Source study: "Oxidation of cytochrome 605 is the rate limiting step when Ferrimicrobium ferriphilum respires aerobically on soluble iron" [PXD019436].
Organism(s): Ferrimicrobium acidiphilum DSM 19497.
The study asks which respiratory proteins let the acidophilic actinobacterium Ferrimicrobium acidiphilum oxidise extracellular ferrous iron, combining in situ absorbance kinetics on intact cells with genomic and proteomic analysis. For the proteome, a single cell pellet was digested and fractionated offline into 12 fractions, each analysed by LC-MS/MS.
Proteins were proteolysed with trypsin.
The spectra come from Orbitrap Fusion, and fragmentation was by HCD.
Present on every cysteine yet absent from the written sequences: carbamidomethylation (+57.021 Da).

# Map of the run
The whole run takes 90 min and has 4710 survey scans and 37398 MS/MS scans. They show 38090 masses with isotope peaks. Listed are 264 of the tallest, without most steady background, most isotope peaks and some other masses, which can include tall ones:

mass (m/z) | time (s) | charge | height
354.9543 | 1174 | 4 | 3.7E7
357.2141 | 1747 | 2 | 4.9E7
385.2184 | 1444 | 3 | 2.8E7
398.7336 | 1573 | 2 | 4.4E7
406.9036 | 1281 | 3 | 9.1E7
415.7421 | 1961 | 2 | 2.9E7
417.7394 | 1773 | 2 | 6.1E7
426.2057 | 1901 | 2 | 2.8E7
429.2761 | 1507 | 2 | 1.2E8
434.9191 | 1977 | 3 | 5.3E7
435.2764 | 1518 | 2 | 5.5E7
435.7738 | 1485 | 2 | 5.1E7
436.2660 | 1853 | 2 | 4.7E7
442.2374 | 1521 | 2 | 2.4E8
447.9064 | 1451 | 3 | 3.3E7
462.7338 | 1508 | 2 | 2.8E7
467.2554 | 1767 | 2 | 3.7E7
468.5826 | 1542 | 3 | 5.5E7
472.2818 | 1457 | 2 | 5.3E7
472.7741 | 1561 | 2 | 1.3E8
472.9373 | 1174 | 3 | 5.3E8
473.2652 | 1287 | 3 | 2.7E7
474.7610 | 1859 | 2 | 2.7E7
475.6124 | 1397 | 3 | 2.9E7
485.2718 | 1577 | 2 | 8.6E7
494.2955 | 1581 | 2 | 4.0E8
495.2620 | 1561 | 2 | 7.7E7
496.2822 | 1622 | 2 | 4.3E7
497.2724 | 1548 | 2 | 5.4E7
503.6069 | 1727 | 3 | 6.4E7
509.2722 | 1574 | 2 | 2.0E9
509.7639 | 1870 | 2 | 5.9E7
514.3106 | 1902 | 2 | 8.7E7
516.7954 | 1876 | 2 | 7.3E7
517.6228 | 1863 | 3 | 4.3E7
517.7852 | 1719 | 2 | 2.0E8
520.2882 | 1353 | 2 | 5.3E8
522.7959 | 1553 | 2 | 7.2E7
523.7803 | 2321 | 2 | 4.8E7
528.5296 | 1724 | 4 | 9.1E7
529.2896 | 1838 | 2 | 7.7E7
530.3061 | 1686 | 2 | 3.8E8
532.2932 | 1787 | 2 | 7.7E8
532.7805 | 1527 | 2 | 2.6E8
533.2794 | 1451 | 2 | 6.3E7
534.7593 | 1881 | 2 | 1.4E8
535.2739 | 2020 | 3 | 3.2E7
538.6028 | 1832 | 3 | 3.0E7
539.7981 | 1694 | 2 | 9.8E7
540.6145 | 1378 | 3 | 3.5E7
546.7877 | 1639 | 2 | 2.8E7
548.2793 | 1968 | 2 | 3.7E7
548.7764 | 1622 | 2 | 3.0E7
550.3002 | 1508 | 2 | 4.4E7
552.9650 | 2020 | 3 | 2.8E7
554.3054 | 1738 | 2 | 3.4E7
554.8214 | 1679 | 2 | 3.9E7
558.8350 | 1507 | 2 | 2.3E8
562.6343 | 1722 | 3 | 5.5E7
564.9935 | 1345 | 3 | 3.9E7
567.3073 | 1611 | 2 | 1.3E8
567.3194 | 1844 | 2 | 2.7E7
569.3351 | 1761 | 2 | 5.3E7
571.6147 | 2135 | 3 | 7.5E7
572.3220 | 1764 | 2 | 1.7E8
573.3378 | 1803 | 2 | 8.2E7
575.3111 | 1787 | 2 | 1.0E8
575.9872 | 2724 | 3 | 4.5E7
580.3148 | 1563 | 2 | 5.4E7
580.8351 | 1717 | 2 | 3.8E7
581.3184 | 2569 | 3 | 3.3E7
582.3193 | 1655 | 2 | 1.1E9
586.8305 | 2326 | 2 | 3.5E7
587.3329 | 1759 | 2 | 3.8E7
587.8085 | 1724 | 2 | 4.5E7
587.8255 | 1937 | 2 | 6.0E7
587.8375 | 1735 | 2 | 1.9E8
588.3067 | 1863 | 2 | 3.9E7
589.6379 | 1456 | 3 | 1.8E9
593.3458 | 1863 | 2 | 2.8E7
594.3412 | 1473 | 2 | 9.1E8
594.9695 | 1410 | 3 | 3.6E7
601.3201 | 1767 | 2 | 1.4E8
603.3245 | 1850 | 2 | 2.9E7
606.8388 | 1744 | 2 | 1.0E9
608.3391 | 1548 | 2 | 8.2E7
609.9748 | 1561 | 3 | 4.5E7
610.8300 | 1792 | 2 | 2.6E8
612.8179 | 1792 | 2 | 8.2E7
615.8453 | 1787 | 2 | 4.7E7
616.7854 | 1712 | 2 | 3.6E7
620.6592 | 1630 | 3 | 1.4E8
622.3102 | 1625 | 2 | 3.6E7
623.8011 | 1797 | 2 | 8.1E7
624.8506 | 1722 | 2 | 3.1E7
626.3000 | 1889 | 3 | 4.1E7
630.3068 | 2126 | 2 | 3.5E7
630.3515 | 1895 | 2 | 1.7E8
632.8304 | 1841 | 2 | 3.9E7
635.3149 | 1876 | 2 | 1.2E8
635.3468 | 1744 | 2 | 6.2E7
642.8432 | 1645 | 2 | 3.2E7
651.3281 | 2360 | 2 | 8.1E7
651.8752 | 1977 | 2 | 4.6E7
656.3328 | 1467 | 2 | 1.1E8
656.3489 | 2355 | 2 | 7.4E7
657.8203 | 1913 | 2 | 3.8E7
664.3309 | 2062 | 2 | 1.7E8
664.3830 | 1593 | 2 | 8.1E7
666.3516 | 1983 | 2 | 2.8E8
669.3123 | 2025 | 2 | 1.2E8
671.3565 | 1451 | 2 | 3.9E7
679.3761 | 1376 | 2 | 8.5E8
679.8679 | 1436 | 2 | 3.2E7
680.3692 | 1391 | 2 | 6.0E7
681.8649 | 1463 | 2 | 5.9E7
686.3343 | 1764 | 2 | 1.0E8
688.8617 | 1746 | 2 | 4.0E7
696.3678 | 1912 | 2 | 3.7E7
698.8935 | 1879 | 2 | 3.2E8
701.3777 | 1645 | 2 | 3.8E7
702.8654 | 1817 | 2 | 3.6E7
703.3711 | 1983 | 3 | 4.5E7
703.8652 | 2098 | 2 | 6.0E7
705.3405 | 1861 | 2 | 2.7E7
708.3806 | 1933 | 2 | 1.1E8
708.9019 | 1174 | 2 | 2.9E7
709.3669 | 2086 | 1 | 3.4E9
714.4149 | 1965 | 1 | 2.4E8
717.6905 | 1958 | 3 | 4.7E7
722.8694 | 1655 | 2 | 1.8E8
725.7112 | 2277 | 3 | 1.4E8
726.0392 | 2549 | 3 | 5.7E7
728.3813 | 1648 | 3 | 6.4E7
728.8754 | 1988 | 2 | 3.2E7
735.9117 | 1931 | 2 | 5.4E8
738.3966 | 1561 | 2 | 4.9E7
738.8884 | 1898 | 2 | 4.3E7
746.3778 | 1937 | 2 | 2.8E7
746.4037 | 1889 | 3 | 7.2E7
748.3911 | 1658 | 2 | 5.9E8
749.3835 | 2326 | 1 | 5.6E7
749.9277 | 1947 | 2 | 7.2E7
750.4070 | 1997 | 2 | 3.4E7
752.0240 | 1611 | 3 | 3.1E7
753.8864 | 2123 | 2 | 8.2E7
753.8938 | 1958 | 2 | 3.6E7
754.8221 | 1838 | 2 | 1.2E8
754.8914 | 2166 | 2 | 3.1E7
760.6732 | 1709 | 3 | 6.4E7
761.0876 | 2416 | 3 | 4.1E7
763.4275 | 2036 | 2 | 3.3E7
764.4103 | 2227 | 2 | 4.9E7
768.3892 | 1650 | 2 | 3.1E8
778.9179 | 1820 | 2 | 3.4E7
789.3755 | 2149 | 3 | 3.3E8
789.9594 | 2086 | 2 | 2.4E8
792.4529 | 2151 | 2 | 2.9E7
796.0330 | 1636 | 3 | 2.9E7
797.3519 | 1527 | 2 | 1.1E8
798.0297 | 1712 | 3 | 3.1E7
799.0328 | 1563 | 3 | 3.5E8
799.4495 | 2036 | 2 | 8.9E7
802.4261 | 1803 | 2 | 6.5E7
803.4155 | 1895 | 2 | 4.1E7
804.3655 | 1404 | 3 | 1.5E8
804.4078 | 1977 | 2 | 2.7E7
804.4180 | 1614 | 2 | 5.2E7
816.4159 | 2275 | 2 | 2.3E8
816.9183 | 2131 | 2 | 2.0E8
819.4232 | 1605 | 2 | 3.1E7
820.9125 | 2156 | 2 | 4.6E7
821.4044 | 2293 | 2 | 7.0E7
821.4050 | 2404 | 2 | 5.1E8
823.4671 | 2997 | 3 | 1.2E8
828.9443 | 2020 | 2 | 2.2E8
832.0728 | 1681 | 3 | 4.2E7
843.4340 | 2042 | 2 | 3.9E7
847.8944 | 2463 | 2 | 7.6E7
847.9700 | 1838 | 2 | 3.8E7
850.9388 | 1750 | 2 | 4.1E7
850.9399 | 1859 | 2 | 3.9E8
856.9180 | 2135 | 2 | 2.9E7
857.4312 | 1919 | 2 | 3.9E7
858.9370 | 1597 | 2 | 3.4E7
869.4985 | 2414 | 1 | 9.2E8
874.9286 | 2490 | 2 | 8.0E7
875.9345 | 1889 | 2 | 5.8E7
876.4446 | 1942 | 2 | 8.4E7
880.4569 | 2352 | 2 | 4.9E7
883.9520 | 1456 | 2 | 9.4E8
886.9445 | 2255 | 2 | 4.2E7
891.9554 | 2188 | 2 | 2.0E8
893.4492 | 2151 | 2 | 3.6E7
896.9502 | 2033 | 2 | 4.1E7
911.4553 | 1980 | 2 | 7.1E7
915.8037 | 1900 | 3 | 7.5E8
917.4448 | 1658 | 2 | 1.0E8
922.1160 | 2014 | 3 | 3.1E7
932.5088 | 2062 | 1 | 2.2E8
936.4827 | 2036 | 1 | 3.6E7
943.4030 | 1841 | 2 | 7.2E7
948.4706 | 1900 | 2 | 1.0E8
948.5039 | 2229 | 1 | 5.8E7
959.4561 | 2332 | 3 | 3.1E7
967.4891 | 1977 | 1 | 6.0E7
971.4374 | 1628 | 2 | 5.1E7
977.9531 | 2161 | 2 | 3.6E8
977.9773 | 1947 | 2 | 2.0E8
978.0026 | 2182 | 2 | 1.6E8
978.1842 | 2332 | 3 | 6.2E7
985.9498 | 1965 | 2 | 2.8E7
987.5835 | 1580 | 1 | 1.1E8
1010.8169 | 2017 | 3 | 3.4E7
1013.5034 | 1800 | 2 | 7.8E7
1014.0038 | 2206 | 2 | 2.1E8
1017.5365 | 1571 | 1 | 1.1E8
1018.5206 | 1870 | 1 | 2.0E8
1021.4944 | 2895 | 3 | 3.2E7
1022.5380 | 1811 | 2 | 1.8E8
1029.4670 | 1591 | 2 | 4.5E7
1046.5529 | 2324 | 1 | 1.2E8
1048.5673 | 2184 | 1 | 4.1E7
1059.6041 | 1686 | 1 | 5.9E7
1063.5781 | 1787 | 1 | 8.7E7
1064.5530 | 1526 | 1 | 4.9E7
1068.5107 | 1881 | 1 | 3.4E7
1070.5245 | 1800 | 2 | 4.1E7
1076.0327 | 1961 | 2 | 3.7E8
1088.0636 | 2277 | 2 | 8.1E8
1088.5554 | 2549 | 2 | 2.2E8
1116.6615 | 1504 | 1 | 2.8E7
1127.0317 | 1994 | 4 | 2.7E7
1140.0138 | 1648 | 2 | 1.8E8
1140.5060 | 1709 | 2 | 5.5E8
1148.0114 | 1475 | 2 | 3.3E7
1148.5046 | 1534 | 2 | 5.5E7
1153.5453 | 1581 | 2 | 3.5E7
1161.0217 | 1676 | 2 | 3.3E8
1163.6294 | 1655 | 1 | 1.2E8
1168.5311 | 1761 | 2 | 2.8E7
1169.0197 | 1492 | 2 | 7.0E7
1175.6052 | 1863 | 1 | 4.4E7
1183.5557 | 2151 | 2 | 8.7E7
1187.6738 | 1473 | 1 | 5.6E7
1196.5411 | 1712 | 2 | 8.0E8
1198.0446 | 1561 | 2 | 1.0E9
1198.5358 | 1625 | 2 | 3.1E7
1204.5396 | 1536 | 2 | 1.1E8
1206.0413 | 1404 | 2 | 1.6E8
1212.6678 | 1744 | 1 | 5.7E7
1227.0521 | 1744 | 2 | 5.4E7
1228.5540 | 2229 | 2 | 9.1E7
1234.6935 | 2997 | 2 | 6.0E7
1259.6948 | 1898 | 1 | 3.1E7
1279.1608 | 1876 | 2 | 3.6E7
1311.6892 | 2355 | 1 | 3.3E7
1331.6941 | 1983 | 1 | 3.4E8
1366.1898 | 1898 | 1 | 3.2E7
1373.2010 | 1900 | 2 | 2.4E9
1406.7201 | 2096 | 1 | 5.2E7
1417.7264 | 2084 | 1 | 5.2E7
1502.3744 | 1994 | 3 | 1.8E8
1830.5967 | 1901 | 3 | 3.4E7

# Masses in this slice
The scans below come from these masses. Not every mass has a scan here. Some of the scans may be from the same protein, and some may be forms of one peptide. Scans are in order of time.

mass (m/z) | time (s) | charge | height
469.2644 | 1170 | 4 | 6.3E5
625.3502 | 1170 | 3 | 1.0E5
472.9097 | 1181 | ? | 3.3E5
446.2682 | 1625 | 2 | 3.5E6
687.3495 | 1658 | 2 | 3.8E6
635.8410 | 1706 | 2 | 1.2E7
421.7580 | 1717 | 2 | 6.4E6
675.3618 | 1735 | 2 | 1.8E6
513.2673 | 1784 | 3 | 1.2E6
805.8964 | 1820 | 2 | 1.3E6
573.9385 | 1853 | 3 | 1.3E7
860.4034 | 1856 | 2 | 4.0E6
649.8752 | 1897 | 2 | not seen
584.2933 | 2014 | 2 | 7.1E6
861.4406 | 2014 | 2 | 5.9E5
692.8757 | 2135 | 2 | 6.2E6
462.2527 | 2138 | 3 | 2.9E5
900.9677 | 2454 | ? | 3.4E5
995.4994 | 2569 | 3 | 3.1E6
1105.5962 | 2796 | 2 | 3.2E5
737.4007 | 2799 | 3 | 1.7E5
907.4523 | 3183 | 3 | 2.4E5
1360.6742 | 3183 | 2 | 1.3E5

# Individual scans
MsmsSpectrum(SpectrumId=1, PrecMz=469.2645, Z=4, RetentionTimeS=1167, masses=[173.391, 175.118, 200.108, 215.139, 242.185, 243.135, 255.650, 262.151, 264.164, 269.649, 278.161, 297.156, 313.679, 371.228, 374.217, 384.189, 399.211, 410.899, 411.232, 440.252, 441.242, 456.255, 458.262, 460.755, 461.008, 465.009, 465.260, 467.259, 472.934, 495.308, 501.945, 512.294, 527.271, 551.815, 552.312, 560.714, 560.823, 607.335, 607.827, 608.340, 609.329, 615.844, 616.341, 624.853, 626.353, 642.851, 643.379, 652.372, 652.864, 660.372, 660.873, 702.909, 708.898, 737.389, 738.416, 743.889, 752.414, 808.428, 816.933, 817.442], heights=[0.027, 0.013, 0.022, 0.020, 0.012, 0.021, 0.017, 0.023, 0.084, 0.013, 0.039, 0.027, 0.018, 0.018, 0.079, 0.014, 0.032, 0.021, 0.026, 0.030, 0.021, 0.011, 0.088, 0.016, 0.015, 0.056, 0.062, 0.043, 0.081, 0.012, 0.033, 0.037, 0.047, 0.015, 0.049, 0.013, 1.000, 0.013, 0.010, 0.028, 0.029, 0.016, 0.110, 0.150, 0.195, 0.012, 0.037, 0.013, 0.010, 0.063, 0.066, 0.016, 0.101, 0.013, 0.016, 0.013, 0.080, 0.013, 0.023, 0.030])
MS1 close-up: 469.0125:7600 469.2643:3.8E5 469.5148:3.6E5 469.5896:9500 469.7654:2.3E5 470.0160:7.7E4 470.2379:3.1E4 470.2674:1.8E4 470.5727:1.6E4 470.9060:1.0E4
Interpretation: KLESPAQPLRQVGAHSR [secure]
Explained peaks: 175.12 is y1, 262.15 is y2, 399.21 is y3, 200.11 is y3 2+, 527.27 is y5, 512.29 is y9 2+, 660.37 is y12 2+, 708.90 is y13 2+, 472.93 is y13 3+, 752.41 is y14 2+, 501.95 is y14 3+, 816.93 is y15 2+, 242.19 is b2, 371.23 is b3, 458.26 is b4, 278.16 is b5 2+, 626.35 is b6, 313.68 is b6 2+, 560.82 is b10 2+, 374.22 is b10 3+, 624.85 is b11 2+, 702.91 is b13 2+, 738.42 is b14 2+, 743.89 is y14-NH3 2+, 808.43 is y15-NH3 2+, 440.25 is b4-H2O, 441.24 is b4-NH3, 269.65 is b5-NH3 2+, 608.34 is b6-H2O, 609.33 is b6-NH3, 737.39 is b7-NH3, 551.82 is b10-H2O 2+, 552.31 is b10-NH3 2+, 615.84 is b11-H2O 2+, 616.34 is b11-NH3 2+, 465.01 is p-NH3 4+, 215.14 is internal LE-CO, 243.14 is internal LE, 297.16 is internal PAQ, 384.19 is internal SPAQ, 495.31 is internal QPLR, 465.26 is p-NH3 4+ isotope, 660.87 is y12 2+ isotope

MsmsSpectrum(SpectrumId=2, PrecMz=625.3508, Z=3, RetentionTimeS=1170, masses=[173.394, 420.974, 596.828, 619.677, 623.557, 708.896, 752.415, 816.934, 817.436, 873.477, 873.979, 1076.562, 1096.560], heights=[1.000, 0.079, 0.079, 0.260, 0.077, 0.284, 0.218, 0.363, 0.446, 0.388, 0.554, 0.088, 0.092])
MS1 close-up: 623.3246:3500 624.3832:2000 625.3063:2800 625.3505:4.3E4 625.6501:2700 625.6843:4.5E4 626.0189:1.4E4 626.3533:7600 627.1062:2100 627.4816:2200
Same neutral mass as scan 1, at another charge and at about the same time. The peaks in common include that scan's y13 2+, y14 2+ and y15 2+.
Interpretation: KLESPAQPLRQVGAHSR [probable]
Explained peaks: 708.90 is y13 2+, 752.42 is y14 2+, 816.93 is y15 2+, 873.48 is y16 2+, 619.68 is p-NH3 3+, 817.44 is y15 2+ isotope, 873.98 is y16 2+ isotope

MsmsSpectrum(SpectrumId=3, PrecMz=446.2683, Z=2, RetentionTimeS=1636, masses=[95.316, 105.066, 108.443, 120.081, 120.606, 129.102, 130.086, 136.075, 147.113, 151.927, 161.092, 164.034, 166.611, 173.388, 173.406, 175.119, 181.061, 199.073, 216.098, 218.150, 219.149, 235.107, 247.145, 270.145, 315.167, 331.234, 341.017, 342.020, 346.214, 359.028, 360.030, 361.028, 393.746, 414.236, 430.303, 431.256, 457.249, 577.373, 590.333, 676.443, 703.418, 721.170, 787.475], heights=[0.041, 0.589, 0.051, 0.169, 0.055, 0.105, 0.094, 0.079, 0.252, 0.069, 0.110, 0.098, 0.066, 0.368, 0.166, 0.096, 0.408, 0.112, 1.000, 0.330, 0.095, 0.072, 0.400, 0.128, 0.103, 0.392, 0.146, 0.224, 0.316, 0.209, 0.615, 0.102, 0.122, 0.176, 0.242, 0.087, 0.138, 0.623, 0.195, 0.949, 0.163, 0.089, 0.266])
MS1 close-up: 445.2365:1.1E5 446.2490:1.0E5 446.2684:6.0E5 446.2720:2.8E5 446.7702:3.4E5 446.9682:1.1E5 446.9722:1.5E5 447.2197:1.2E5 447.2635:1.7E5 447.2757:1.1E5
Interpretation: SQVFVLAK [secure]
Explained peaks: 147.11 is y1, 218.15 is y2, 331.23 is y3, 430.30 is y4, 577.37 is y5, 676.44 is y6, 216.10 is b2, 315.17 is b3, 129.10 is y1-H2O, 130.09 is y1-NH3, 787.48 is y7-NH3, 199.07 is b2-NH3, 219.15 is internal VF-CO, 247.15 is internal VF, 346.21 is internal VFV, 120.08 is imm. F

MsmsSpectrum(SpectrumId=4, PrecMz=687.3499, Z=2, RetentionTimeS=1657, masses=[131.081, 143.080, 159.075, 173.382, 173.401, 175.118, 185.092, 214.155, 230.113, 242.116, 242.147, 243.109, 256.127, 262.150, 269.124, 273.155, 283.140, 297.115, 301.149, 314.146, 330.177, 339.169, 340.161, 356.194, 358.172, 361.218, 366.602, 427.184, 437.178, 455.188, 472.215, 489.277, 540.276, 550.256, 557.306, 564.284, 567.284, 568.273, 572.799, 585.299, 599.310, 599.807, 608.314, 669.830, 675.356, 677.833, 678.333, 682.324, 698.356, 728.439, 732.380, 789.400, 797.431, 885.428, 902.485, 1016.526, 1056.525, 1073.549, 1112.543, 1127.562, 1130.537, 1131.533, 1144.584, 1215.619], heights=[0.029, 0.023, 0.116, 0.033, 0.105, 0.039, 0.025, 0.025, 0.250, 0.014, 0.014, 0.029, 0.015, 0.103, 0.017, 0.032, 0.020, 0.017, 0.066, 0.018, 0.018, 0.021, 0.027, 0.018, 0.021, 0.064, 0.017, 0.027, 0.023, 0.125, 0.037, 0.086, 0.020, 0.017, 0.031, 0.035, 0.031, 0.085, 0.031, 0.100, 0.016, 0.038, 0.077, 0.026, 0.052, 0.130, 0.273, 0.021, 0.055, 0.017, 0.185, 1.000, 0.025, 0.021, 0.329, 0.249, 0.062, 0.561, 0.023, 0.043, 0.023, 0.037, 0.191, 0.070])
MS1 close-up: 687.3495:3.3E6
Interpretation: SAAAGNLGGWQVSR [secure]
Explained peaks: 175.12 is y1, 262.15 is y2, 361.22 is y3, 489.28 is y4, 675.36 is y5, 732.38 is y6, 789.40 is y7, 902.49 is y8, 1016.53 is y9, 1073.55 is y10, 1144.58 is y11, 572.80 is y11 2+, 1215.62 is y12, 608.31 is y12 2+, 159.08 is b2, 230.11 is b3, 301.15 is b4, 358.17 is b5, 472.22 is b6, 585.30 is b7, 885.43 is b10, 1112.54 is b12, 1056.53 is y10-NH3, 1127.56 is y11-NH3, 564.28 is y11-NH3 2+, 599.31 is y12-H2O 2+, 599.81 is y12-NH3 2+, 283.14 is b4-H2O, 340.16 is b5-H2O, 455.19 is b6-NH3, 567.28 is b7-H2O, 568.27 is b7-NH3, 131.08 is a2, 273.16 is a4, 330.18 is a5, 557.31 is a7, 143.08 is internal AA, 243.11 is internal AGN, 314.15 is internal AAGN, 356.19 is internal AGNL

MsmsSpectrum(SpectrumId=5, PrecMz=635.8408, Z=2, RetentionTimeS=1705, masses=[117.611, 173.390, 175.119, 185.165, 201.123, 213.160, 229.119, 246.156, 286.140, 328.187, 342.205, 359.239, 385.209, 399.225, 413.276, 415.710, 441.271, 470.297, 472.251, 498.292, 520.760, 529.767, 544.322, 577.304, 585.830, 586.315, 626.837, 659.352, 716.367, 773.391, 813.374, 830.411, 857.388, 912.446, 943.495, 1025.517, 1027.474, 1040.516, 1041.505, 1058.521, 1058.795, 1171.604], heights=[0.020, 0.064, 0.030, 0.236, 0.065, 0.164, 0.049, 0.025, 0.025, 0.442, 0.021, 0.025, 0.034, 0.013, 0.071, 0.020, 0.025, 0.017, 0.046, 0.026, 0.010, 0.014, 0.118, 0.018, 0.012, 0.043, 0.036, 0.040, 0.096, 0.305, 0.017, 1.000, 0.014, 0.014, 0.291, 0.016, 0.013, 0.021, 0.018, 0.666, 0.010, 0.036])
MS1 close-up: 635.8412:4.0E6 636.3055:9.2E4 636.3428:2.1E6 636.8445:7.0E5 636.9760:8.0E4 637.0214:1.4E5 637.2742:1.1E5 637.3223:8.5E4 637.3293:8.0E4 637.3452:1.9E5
Interpretation: VLDLGGGDGQLAR [secure]
Explained peaks: 175.12 is y1, 246.16 is y2, 359.24 is y3, 544.32 is y5, 659.35 is y6, 716.37 is y7, 773.39 is y8, 830.41 is y9, 415.71 is y9 2+, 943.50 is y10, 472.25 is y10 2+, 1058.52 is y11, 529.77 is y11 2+, 1171.60 is y12, 213.16 is b2, 328.19 is b3, 441.27 is b4, 498.29 is b5, 912.45 is b10, 1025.52 is b11, 1040.52 is y11-H2O, 1041.51 is y11-NH3, 520.76 is y11-H2O 2+, 577.30 is y12-H2O 2+, 185.17 is a2, 413.28 is a4, 470.30 is a5, 626.84 is p-H2O 2+, 201.12 is internal LD-CO, 229.12 is internal LD, 286.14 is internal DLG, 342.21 is internal LDL, 399.23 is internal LDLG

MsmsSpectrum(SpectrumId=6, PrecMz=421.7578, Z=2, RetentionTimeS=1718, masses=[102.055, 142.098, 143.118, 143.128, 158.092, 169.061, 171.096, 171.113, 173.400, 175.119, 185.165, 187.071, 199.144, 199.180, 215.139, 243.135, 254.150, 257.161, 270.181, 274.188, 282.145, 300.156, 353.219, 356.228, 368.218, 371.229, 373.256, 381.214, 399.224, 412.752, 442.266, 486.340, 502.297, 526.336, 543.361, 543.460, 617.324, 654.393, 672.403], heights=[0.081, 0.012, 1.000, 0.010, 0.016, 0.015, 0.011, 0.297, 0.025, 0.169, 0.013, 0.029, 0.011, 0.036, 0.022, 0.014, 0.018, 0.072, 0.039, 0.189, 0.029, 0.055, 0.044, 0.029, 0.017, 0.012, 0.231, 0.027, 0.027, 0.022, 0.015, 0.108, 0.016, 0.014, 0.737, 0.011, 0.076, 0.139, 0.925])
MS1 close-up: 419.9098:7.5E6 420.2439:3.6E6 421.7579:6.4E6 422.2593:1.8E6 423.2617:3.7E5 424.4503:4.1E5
Interpretation: GLEGLVVR [secure]
Explained peaks: 175.12 is y1, 274.19 is y2, 373.26 is y3, 486.34 is y4, 543.36 is y5, 672.40 is y6, 171.11 is b2, 300.16 is b3, 158.09 is y1-NH3, 257.16 is y2-NH3, 356.23 is y3-NH3, 526.34 is y5-NH3, 654.39 is y6-H2O, 282.15 is b3-H2O, 143.12 is a2, 412.75 is p-H2O 2+, 169.06 is internal EG-H2O, 187.07 is internal EG, 199.14 is internal VV, 215.14 is internal LE-CO, 243.14 is internal LE, 270.18 is internal GLV, 399.22 is internal EGLV, 102.06 is imm. E

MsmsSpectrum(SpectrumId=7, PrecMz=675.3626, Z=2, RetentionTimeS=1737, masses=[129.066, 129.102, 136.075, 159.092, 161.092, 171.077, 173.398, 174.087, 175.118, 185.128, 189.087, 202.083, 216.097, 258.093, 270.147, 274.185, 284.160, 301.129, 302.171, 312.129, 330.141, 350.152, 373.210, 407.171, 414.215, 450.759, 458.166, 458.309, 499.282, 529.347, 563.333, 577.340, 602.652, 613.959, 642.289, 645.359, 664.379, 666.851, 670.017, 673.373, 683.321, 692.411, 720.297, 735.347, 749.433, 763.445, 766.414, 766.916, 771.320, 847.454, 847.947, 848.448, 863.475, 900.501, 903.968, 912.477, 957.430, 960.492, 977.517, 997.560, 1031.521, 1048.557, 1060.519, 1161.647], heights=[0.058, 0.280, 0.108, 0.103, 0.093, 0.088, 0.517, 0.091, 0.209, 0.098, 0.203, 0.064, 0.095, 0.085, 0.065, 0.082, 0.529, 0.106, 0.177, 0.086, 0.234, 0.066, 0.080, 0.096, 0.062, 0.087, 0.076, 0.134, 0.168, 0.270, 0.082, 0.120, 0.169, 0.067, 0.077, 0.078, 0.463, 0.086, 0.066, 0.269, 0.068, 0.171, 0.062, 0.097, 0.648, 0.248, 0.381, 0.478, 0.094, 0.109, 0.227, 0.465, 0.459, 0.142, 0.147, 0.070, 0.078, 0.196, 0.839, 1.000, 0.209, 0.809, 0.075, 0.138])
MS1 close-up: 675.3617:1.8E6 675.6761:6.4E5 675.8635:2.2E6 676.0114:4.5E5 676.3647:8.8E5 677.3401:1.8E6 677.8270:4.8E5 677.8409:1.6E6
Interpretation: STLANNGYAALVR [secure]
Explained peaks: 175.12 is y1, 274.19 is y2, 458.31 is y4, 529.35 is y5, 692.41 is y6, 749.43 is y7, 863.48 is y8, 977.52 is y9, 1048.56 is y10, 1161.65 is y11, 189.09 is b2, 302.17 is b3, 373.21 is b4, 960.49 is y9-NH3, 1031.52 is y10-NH3, 171.08 is b2-H2O, 284.16 is b3-H2O, 161.09 is a2, 666.85 is p-NH3 2+, 185.13 is internal LA, 136.08 is imm. Y

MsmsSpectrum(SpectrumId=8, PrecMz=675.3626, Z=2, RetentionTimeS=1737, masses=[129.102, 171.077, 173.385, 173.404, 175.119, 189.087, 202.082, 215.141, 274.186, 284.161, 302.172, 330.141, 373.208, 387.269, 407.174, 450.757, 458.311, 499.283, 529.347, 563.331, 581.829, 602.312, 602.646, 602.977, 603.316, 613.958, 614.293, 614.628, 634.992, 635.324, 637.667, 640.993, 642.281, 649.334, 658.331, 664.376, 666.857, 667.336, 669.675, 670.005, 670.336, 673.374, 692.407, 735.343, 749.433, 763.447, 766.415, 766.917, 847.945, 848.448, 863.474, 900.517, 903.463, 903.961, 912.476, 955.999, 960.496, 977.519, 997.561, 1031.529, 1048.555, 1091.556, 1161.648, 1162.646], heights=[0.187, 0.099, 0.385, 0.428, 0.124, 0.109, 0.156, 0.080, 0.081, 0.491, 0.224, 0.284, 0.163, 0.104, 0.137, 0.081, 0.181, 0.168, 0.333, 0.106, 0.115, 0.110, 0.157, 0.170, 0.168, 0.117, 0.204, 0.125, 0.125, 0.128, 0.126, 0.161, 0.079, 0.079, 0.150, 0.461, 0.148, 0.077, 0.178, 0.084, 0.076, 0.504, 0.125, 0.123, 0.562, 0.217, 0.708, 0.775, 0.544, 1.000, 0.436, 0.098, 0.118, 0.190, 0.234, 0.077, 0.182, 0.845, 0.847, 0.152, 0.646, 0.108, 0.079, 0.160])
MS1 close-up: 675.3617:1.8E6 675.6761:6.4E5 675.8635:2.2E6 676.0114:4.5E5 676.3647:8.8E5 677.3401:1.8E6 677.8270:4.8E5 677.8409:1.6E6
Same precursor as scan 7 and at about the same time. Shared peaks include scan 7's y4, y5, y6, y7, y8, y9, y10 and y11.
Interpretation: STLANNGYAALVR [secure]
Explained peaks: 175.12 is y1, 274.19 is y2, 387.27 is y3, 458.31 is y4, 529.35 is y5, 692.41 is y6, 749.43 is y7, 863.47 is y8, 977.52 is y9, 1048.56 is y10, 1161.65 is y11, 189.09 is b2, 302.17 is b3, 373.21 is b4, 960.50 is y9-NH3, 1031.53 is y10-NH3, 171.08 is b2-H2O, 284.16 is b3-H2O, 666.86 is p-NH3 2+

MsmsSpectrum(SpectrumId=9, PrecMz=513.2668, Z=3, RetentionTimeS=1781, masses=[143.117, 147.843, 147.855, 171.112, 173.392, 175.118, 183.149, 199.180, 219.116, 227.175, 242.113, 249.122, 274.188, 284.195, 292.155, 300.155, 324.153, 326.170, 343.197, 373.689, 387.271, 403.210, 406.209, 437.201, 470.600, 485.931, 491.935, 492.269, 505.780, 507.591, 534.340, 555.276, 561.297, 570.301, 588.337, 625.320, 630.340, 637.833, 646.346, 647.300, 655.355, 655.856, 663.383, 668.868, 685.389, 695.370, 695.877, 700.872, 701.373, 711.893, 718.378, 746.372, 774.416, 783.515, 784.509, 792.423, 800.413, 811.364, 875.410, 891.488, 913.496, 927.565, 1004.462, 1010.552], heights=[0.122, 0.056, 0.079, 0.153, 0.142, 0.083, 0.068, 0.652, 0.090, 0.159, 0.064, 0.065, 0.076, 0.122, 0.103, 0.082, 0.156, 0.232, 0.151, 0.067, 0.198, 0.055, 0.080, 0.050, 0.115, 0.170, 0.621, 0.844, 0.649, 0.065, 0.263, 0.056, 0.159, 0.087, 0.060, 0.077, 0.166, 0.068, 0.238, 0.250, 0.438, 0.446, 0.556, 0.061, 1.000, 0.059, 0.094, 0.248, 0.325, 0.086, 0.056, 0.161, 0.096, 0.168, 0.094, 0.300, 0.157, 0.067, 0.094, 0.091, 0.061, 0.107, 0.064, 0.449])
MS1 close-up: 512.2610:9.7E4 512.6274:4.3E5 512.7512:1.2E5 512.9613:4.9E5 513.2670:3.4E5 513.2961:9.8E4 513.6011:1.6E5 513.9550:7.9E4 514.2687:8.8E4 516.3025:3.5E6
Interpretation: M(ox)VRPM(ox)VEEFLVR [secure]
Explained peaks: 175.12 is y1, 274.19 is y2, 387.27 is y3, 534.34 is y4, 663.38 is y5, 792.42 is y6, 891.49 is y7, 646.35 is y10 2+, 695.88 is y11 2+, 403.21 is b3, 647.30 is b5, 324.15 is b5 2+, 746.37 is b6, 373.69 is b6 2+, 875.41 is b7, 1004.46 is b8, 774.42 is y6-H2O, 637.83 is y10-NH3 2+, 219.12 is a2, 718.38 is a6, 491.94 is p-CH4SO 3+, 507.59 is p-NH3 3+, 492.27 is p-CH4SO 3+ isotope
Looks chimeric with: LLGLEPIDPPKSEK/3 at m/z 512.63, with 227.18 is b2, 284.20 is b3, 588.34 is y5, 685.39 is y6, 800.41 is y7, 913.50 is y8, 1010.55 is y9

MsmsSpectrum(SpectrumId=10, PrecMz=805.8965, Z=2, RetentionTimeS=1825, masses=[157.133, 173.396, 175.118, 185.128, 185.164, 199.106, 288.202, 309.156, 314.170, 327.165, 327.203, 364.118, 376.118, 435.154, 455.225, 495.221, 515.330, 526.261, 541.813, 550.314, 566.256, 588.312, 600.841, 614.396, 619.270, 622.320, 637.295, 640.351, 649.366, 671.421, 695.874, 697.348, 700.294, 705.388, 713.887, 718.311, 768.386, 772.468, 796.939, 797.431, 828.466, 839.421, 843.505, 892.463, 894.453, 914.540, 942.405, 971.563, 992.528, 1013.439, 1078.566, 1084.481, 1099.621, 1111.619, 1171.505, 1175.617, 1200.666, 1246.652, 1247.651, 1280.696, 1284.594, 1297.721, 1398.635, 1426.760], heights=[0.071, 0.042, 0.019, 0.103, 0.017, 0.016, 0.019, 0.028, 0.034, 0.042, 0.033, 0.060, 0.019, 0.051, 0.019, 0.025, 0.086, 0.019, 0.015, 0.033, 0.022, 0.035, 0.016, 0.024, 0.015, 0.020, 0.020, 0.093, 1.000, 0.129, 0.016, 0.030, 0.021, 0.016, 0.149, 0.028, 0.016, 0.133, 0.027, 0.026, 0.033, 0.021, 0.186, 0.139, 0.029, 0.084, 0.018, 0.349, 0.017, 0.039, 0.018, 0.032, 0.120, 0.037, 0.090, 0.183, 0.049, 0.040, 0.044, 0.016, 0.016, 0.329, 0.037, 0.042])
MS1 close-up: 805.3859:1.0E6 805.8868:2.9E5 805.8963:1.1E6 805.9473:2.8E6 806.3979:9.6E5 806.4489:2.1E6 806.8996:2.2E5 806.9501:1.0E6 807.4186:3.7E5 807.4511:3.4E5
Interpretation: LVNLSAAEGHPASVMD [probable]
Explained peaks: 619.27 is y6, 942.41 is y9, 1013.44 is y10, 1084.48 is y11, 1171.51 is y12, 1284.59 is y13, 1398.64 is y14, 327.20 is b3, 992.53 is b10, 1247.65 is b13, 185.16 is a2

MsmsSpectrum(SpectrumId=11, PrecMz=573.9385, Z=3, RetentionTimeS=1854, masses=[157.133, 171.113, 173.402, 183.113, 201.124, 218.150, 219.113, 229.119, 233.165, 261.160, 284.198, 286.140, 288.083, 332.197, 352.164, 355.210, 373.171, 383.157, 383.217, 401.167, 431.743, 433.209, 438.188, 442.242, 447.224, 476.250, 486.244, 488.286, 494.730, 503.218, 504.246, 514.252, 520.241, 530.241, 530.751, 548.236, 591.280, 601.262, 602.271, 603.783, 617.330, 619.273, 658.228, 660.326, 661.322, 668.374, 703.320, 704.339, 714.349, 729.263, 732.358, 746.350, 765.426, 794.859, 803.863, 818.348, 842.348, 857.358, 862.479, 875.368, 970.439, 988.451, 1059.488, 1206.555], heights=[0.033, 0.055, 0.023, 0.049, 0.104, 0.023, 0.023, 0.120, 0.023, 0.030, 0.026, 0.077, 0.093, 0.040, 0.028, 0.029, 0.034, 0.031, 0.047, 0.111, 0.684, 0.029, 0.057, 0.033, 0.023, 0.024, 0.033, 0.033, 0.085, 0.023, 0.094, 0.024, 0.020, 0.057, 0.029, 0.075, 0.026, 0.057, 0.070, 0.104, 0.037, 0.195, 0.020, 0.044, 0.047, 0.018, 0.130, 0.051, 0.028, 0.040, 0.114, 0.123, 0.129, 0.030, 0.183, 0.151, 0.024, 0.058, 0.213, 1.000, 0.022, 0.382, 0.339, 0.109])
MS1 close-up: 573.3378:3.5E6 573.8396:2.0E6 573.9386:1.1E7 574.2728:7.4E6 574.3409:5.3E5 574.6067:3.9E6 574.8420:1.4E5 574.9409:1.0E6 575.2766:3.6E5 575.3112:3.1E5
Interpretation: IDGDLFAIGDTCSHAK [secure]
Explained peaks: 218.15 is y2, 355.21 is y3, 442.24 is y4, 602.27 is y5, 703.32 is y6, 352.16 is y6 2+, 818.35 is y7, 875.37 is y8, 438.19 is y8 2+, 988.45 is y9, 494.73 is y9 2+, 1059.49 is y10, 1206.56 is y11, 603.78 is y11 2+, 660.33 is y12 2+, 746.35 is y14 2+, 803.86 is y15 2+, 229.12 is b2, 286.14 is b3, 401.17 is b4, 514.25 is b5, 661.32 is b6, 732.36 is b7, 857.36 is y8-H2O, 970.44 is y9-H2O, 794.86 is y15-H2O 2+, 383.16 is b4-H2O, 714.35 is b7-H2O, 201.12 is a2, 373.17 is a4, 171.11 is internal IG, 219.11 is internal FA, 233.17 is internal LF-CO, 261.16 is internal LF, 288.08 is internal DGD, 332.20 is internal LFA, 433.21 is internal GDLF, 447.22 is internal DLFA

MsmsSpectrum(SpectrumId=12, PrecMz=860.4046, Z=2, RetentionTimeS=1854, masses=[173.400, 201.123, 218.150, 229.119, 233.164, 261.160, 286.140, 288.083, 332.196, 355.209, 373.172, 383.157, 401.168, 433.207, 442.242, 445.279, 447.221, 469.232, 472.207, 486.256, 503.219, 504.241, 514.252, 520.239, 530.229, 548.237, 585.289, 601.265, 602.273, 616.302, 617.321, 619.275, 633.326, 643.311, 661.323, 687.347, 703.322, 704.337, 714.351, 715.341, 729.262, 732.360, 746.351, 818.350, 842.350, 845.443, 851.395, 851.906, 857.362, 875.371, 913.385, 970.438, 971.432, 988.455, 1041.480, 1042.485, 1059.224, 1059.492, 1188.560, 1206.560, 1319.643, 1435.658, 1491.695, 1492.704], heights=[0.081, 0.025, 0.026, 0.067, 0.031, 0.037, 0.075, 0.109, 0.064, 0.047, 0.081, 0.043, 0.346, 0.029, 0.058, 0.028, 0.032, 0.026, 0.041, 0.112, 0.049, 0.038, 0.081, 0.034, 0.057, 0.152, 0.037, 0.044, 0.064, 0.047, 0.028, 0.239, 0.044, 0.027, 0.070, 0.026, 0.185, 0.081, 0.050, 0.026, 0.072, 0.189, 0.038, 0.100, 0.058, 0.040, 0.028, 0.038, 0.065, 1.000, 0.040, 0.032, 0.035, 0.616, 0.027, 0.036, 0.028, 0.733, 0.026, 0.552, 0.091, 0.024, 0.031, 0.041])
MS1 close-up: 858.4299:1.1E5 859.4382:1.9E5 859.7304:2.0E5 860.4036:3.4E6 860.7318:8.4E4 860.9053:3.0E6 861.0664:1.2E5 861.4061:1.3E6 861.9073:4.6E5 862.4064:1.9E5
The same neutral mass as scan 11, at another charge and at about the same time. Recurring here: scan 11's y5, y6, y7, y8, y9, y10, y11 and y14 2+.
Interpretation: IDGDLFAIGDTCSHAK [secure]
Explained peaks: 218.15 is y2, 355.21 is y3, 442.24 is y4, 602.27 is y5, 703.32 is y6, 818.35 is y7, 875.37 is y8, 988.46 is y9, 1059.49 is y10, 1206.56 is y11, 1319.64 is y12, 1491.70 is y14, 746.35 is y14 2+, 229.12 is b2, 286.14 is b3, 401.17 is b4, 514.25 is b5, 661.32 is b6, 732.36 is b7, 845.44 is b8, 857.36 is y8-H2O, 970.44 is y9-H2O, 971.43 is y9-NH3, 1041.48 is y10-H2O, 1188.56 is y11-H2O, 383.16 is b4-H2O, 643.31 is b6-H2O, 714.35 is b7-H2O, 201.12 is a2, 373.17 is a4, 486.26 is a5, 633.33 is a6, 851.40 is p-H2O 2+, 233.16 is internal LF-CO, 261.16 is internal LF, 288.08 is internal DGD, 332.20 is internal LFA, 433.21 is internal GDLF, 445.28 is internal LFAI, 1492.70 is y14 isotope

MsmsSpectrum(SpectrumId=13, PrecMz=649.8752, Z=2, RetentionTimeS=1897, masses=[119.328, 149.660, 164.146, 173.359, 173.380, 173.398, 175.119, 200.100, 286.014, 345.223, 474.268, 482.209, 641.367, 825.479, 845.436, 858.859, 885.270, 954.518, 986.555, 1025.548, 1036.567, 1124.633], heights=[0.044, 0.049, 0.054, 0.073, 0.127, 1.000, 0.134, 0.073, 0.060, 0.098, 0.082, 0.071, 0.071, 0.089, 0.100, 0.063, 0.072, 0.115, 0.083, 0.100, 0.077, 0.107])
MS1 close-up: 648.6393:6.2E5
Interpretation: AILRELEEAVR [secure]
Explained peaks: 175.12 is y1, 345.22 is y3, 474.27 is y4, 845.44 is y7, 825.48 is b7, 954.52 is b8, 1025.55 is b9, 1124.63 is b10, 641.37 is p-NH3 2+

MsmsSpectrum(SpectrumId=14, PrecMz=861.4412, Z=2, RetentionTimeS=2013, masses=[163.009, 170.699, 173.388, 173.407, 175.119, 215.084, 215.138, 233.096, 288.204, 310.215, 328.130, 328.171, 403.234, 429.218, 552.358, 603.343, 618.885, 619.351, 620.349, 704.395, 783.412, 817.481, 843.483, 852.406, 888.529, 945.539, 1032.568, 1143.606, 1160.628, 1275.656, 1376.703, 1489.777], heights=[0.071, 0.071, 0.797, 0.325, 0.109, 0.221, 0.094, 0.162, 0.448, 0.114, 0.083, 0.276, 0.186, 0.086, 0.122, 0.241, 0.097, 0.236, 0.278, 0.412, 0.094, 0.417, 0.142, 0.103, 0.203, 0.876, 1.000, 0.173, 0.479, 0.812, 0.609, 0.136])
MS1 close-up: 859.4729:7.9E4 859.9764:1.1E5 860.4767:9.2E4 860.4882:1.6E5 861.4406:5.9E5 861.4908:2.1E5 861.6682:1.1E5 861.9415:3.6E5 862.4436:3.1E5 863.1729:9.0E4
Interpretation: MTLTDQSGALTTVDLR [secure]
Explained peaks: 175.12 is y1, 288.20 is y2, 403.23 is y3, 603.34 is y5, 704.40 is y6, 817.48 is y7, 945.54 is y9, 1032.57 is y10, 1160.63 is y11, 1275.66 is y12, 1376.70 is y13, 1489.78 is y14, 233.10 is b2, 1143.61 is y11-NH3, 215.08 is b2-H2O, 328.17 is b3-H2O, 429.22 is b4-H2O, 215.14 is internal TL

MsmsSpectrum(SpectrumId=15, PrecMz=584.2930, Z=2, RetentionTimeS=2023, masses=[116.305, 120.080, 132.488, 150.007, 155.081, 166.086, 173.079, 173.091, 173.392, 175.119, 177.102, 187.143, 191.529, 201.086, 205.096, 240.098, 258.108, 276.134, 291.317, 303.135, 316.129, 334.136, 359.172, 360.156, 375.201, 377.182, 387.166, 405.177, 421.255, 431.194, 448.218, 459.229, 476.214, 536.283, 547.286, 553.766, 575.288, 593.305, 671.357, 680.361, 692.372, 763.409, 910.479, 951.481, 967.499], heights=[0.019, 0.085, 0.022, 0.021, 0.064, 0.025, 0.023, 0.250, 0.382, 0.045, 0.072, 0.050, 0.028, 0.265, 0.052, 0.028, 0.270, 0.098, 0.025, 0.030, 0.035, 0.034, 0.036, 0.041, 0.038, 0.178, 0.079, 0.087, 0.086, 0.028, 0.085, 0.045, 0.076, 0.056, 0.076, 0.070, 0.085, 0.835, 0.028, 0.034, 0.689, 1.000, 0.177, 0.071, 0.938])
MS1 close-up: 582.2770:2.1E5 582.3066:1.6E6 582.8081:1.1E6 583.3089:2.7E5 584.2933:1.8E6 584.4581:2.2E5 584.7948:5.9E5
Interpretation: AEGFAVGDFVR [secure]
Explained peaks: 175.12 is y1, 421.26 is y3, 536.28 is y4, 593.31 is y5, 692.37 is y6, 763.41 is y7, 910.48 is y8, 967.50 is y9, 201.09 is b2, 258.11 is b3, 405.18 is b4, 476.21 is b5, 575.29 is b6, 240.10 is b3-H2O, 387.17 is b4-H2O, 173.09 is a2, 377.18 is a4, 448.22 is a5, 547.29 is a6, 177.10 is internal GF-CO, 205.10 is internal GF, 276.13 is internal GFA, 375.20 is internal GFAV, 120.08 is imm. F

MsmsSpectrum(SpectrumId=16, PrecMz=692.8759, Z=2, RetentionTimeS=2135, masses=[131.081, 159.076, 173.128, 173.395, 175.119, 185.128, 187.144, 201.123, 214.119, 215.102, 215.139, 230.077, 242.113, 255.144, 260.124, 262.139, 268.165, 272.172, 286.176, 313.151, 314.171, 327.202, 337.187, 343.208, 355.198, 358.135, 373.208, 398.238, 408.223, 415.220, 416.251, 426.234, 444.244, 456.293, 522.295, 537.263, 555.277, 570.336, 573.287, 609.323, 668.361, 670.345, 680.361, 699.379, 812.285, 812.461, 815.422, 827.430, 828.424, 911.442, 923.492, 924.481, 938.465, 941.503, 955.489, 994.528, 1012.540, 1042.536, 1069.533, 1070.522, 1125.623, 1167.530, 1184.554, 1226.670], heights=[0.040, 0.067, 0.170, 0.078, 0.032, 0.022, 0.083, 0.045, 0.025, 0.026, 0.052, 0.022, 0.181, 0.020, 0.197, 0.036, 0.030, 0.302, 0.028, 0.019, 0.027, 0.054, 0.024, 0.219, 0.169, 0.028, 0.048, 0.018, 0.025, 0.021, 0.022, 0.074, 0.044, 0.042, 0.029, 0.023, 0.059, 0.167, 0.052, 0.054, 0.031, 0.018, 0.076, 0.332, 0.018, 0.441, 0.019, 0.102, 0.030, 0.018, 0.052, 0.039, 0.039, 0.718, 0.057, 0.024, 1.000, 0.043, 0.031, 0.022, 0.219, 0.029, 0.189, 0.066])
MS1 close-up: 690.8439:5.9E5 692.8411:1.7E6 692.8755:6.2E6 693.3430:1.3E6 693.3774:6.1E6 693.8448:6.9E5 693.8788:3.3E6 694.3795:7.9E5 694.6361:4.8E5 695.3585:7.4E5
Interpretation: SATLAELENLAPR [secure]
Explained peaks: 175.12 is y1, 272.17 is y2, 343.21 is y3, 456.29 is y4, 570.34 is y5, 699.38 is y6, 812.46 is y7, 941.50 is y8, 1012.54 is y9, 1125.62 is y10, 1226.67 is y11, 159.08 is b2, 260.12 is b3, 373.21 is b4, 444.24 is b5, 573.29 is b6, 1042.54 is b10, 255.14 is y2-NH3, 923.49 is y8-H2O, 924.48 is y8-NH3, 994.53 is y9-H2O, 242.11 is b3-H2O, 355.20 is b4-H2O, 426.23 is b5-H2O, 555.28 is b6-H2O, 668.36 is b7-H2O, 911.44 is b9-H2O, 131.08 is a2, 416.25 is a5, 185.13 is internal LA, 187.14 is internal TL-CO, 215.14 is internal TL, 268.17 is internal ATL-H2O, 286.18 is internal ATL, 314.17 is internal LAE, 415.22 is internal TLAE

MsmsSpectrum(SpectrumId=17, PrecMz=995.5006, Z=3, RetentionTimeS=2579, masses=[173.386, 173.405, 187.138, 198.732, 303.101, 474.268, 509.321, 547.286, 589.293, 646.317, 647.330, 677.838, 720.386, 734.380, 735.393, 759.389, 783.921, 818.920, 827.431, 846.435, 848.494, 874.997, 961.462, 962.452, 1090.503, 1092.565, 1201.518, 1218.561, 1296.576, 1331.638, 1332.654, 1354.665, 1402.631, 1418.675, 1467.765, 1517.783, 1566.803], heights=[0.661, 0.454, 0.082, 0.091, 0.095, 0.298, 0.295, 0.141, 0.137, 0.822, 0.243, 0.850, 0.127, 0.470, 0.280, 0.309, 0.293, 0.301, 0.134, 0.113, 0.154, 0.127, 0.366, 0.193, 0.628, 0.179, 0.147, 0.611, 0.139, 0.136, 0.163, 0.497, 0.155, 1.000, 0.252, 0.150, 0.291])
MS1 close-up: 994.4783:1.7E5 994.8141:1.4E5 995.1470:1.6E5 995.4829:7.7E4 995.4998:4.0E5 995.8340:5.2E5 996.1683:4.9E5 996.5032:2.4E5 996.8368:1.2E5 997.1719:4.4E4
Interpretation: RPVGVPELEDFDLVSLQEDSLGDGELR [secure]
Explained peaks: 474.27 is y4, 589.29 is y5, 646.32 is y6, 759.39 is y7, 846.44 is y8, 961.46 is y9, 1090.50 is y10, 1218.56 is y11, 1331.64 is y12, 1418.68 is y13, 509.32 is b5, 848.49 is b8, 1092.57 is b10, 1354.67 is b12, 677.84 is b12 2+, 1467.77 is b13, 734.38 is b13 2+, 1566.80 is b14, 783.92 is b14 2+, 827.43 is b15 2+, 1201.52 is y11-NH3, 818.92 is b15-NH3 2+

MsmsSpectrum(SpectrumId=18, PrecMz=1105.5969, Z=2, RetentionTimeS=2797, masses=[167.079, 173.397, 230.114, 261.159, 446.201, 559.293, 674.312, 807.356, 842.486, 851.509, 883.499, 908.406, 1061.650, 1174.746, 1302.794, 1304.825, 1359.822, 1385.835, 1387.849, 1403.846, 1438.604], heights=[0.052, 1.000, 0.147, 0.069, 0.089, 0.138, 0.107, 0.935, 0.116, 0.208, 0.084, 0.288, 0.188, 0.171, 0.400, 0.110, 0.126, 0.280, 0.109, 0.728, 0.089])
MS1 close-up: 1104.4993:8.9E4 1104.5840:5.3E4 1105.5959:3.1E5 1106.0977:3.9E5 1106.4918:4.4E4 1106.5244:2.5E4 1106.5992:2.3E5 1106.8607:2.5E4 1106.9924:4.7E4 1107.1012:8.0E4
Interpretation: FLLLLNHPILQTPGSGFIDD [probable]
Explained peaks: 807.36 is y8, 908.41 is y9, 261.16 is b2, 851.51 is b7, 1061.65 is b9, 1174.75 is b10, 1302.79 is b11, 1403.85 is b12, 1385.84 is b12-H2O, 842.49 is b16-H2O 2+, 230.11 is internal QT, 446.20 is internal PGSGF, 559.29 is internal PGSGFI

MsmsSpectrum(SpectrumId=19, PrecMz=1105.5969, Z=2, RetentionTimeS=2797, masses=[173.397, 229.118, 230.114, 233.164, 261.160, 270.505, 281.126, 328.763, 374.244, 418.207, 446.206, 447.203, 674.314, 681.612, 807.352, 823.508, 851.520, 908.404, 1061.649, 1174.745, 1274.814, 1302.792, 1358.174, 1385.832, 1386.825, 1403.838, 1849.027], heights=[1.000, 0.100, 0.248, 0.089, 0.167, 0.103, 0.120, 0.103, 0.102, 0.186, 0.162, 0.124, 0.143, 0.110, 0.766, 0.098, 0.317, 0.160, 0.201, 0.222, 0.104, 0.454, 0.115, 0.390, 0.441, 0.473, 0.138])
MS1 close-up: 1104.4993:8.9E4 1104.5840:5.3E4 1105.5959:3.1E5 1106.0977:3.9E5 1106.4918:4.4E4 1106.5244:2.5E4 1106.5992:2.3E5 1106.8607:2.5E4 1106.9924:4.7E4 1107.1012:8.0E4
The same precursor as scan 18 and at about the same time. The peaks in common include that scan's b2, b7, b9, b10, b11, b12, y8 and y9.
Interpretation: FLLLLNHPILQTPGSGFIDD [probable]
Explained peaks: 807.35 is y8, 908.40 is y9, 261.16 is b2, 374.24 is b3, 851.52 is b7, 1061.65 is b9, 1174.75 is b10, 1302.79 is b11, 1403.84 is b12, 1849.03 is b17, 1385.83 is b12-H2O, 1386.83 is b12-NH3, 233.16 is a2, 229.12 is internal ID, 230.11 is internal QT, 446.21 is internal PGSGF

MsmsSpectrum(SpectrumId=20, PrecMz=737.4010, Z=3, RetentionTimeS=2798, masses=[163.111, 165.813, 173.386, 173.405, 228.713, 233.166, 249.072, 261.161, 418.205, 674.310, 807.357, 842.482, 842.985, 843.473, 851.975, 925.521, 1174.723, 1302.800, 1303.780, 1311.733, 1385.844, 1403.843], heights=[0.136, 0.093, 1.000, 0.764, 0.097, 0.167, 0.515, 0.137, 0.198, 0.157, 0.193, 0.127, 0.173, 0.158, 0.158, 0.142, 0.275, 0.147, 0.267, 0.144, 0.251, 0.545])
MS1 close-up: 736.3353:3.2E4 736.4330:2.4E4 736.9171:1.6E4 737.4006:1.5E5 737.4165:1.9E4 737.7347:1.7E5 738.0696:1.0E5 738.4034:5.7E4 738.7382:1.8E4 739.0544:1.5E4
The same neutral mass as scan 18, at another charge and at about the same time. Recurring here: that scan's b2, b10, b11, b12 and y8.
Interpretation: FLLLLNHPILQTPGSGFIDD [probable]
Explained peaks: 249.07 is y2, 807.36 is y8, 261.16 is b2, 1174.72 is b10, 1302.80 is b11, 1403.84 is b12, 1385.84 is b12-H2O, 842.48 is b16-H2O 2+, 842.99 is b16-NH3 2+, 233.17 is a2

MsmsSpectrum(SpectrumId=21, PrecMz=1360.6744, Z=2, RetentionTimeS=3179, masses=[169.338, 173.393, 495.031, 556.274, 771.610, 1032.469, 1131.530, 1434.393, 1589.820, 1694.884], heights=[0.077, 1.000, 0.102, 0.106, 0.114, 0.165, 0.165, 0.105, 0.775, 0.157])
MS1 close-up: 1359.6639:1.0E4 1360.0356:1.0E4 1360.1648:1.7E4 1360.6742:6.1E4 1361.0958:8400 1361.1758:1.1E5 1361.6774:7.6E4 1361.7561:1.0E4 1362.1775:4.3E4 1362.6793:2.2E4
Interpretation: N(deam)GVGQVFAEEVPAAELSDLAITEFGR [uncertain]; else NGVGQ(deam)VFAEEVPAAELSDLAITEFGR [outside chance]
The doubt is over which residue is modified.
Explained peaks, taking the likeliest candidate: 1589.82 is y15, 556.27 is b6, 1032.47 is b10, 1131.53 is b11

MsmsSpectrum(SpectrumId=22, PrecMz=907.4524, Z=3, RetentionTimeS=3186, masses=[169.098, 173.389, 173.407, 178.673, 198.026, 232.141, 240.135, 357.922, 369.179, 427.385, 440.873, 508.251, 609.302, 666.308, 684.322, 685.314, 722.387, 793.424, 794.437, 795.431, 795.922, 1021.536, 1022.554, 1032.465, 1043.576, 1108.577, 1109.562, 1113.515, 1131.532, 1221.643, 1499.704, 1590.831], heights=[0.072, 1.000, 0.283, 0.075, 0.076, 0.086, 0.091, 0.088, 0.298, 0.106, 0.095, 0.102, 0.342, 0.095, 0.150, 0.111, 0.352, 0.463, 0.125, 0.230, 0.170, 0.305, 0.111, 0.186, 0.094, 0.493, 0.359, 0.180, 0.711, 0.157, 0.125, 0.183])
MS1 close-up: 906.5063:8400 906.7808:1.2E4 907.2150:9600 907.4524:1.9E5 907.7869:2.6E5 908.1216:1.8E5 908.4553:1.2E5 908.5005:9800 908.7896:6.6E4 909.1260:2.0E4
Interpretation: N(deam)GVGQVFAEEVPAAELSDLAITEFGR [favoured]; else NGVGQ(deam)VFAEEVPAAELSDLAITEFGR [outside chance]
The doubt is over which residue is modified.
Explained peaks, taking the likeliest candidate: 232.14 is y2, 508.25 is y4, 609.30 is y5, 722.39 is y6, 793.42 is y7, 1021.54 is y9, 1108.58 is y10, 1221.64 is y11, 1032.47 is b10, 1131.53 is b11, 1499.70 is b15, 1113.52 is b11-H2O, 169.10 is internal PA, 240.14 is internal PAA, 369.18 is internal PAAE

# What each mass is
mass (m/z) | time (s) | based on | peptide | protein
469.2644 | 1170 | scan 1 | KLESPAQPLRQVGAHSR | Uncharacterized protein (A0A0D8FXF9)
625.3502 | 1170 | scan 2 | KLESPAQPLRQVGAHSR | Uncharacterized protein (A0A0D8FXF9)
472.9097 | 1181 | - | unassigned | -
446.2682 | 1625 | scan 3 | SQVFVLAK | yfmJ
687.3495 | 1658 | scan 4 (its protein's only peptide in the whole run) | SAAAGNLGGWQVSR | dmsA (rests on one peptide)
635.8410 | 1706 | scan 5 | VLDLGGGDGQLAR | ubiE2
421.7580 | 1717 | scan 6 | GLEGLVVR | yfmJ
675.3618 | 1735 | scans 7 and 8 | STLANNGYAALVR | hisD
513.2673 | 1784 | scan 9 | M(ox)VRPM(ox)VEEFLVR | ahcY
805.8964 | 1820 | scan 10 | LVNLSAAEGHPASVMD | ahcY
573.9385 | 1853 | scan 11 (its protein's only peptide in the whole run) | IDGDLFAIGDTCSHAK | hcaC (rests on one peptide)
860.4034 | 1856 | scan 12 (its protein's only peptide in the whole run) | IDGDLFAIGDTCSHAK | hcaC (rests on one peptide)
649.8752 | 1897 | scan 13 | AILRELEEAVR | Uncharacterized protein (A0A0D8FXF9)
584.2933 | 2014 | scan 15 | AEGFAVGDFVR | yfmJ
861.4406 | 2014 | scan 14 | MTLTDQSGALTTVDLR | hisD
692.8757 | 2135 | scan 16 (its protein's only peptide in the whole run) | SATLAELENLAPR | abgB (rests on one peptide)
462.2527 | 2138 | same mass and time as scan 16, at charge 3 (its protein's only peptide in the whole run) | SATLAELENLAPR | abgB (rests on one peptide)
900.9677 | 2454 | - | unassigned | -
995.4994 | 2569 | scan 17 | RPVGVPELEDFDLVSLQEDSLGDGELR | yfmJ
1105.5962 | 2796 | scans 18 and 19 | FLLLLNHPILQTPGSGFIDD | ubiE2
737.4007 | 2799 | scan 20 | FLLLLNHPILQTPGSGFIDD | ubiE2
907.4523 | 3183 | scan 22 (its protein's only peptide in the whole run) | N(deam)GVGQVFAEEVPAAELSDLAITEFGR (site uncertain) | dmsA (rests on one peptide)
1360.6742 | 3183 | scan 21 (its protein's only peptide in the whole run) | N(deam)GVGQVFAEEVPAAELSDLAITEFGR (only a guess) | dmsA, if the peptide is right (rests on one peptide)

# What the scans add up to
- Scans 1, 2 and 13: 2 peptides of Uncharacterized protein (FEAC_03250, A0A0D8FXF9). These scans cover residues 32-59 of its 68 residues.
- Scans 3, 6, 15 and 17: 4 peptides of Putative NADP-dependent oxidoreductase YfmJ (yfmJ, A0A0D8FYT8). These scans cover residues 2-36, 81-91 and 258-265 of its 336 residues.
- Scans 4 and 22: 2 peptides of Dimethyl sulfoxide reductase DmsA (dmsA, A0A0D8FXE4). These scans cover residues 373-386 and 637-662 of its 967 residues. Scan 21 may belong here too.
- Scans 5, 18, 19 and 20: 2 peptides of Ubiquinone/menaquinone biosynthesis C-methyltransferase UbiE (ubiE2, A0A0D8FUA6). These scans cover residues 57-69 and 145-164 of its 251 residues.
- Scans 7, 8 and 14: 2 peptides of Histidinol dehydrogenase (hisD, A0A0D8FRQ7). These scans cover residues 4-19 and 309-321 of its 439 residues.
- Scans 9 and 10: 2 peptides of Adenosylhomocysteinase (ahcY, A0A0D8FXT6). These scans cover residues 316-327 and 344-359 of its 425 residues.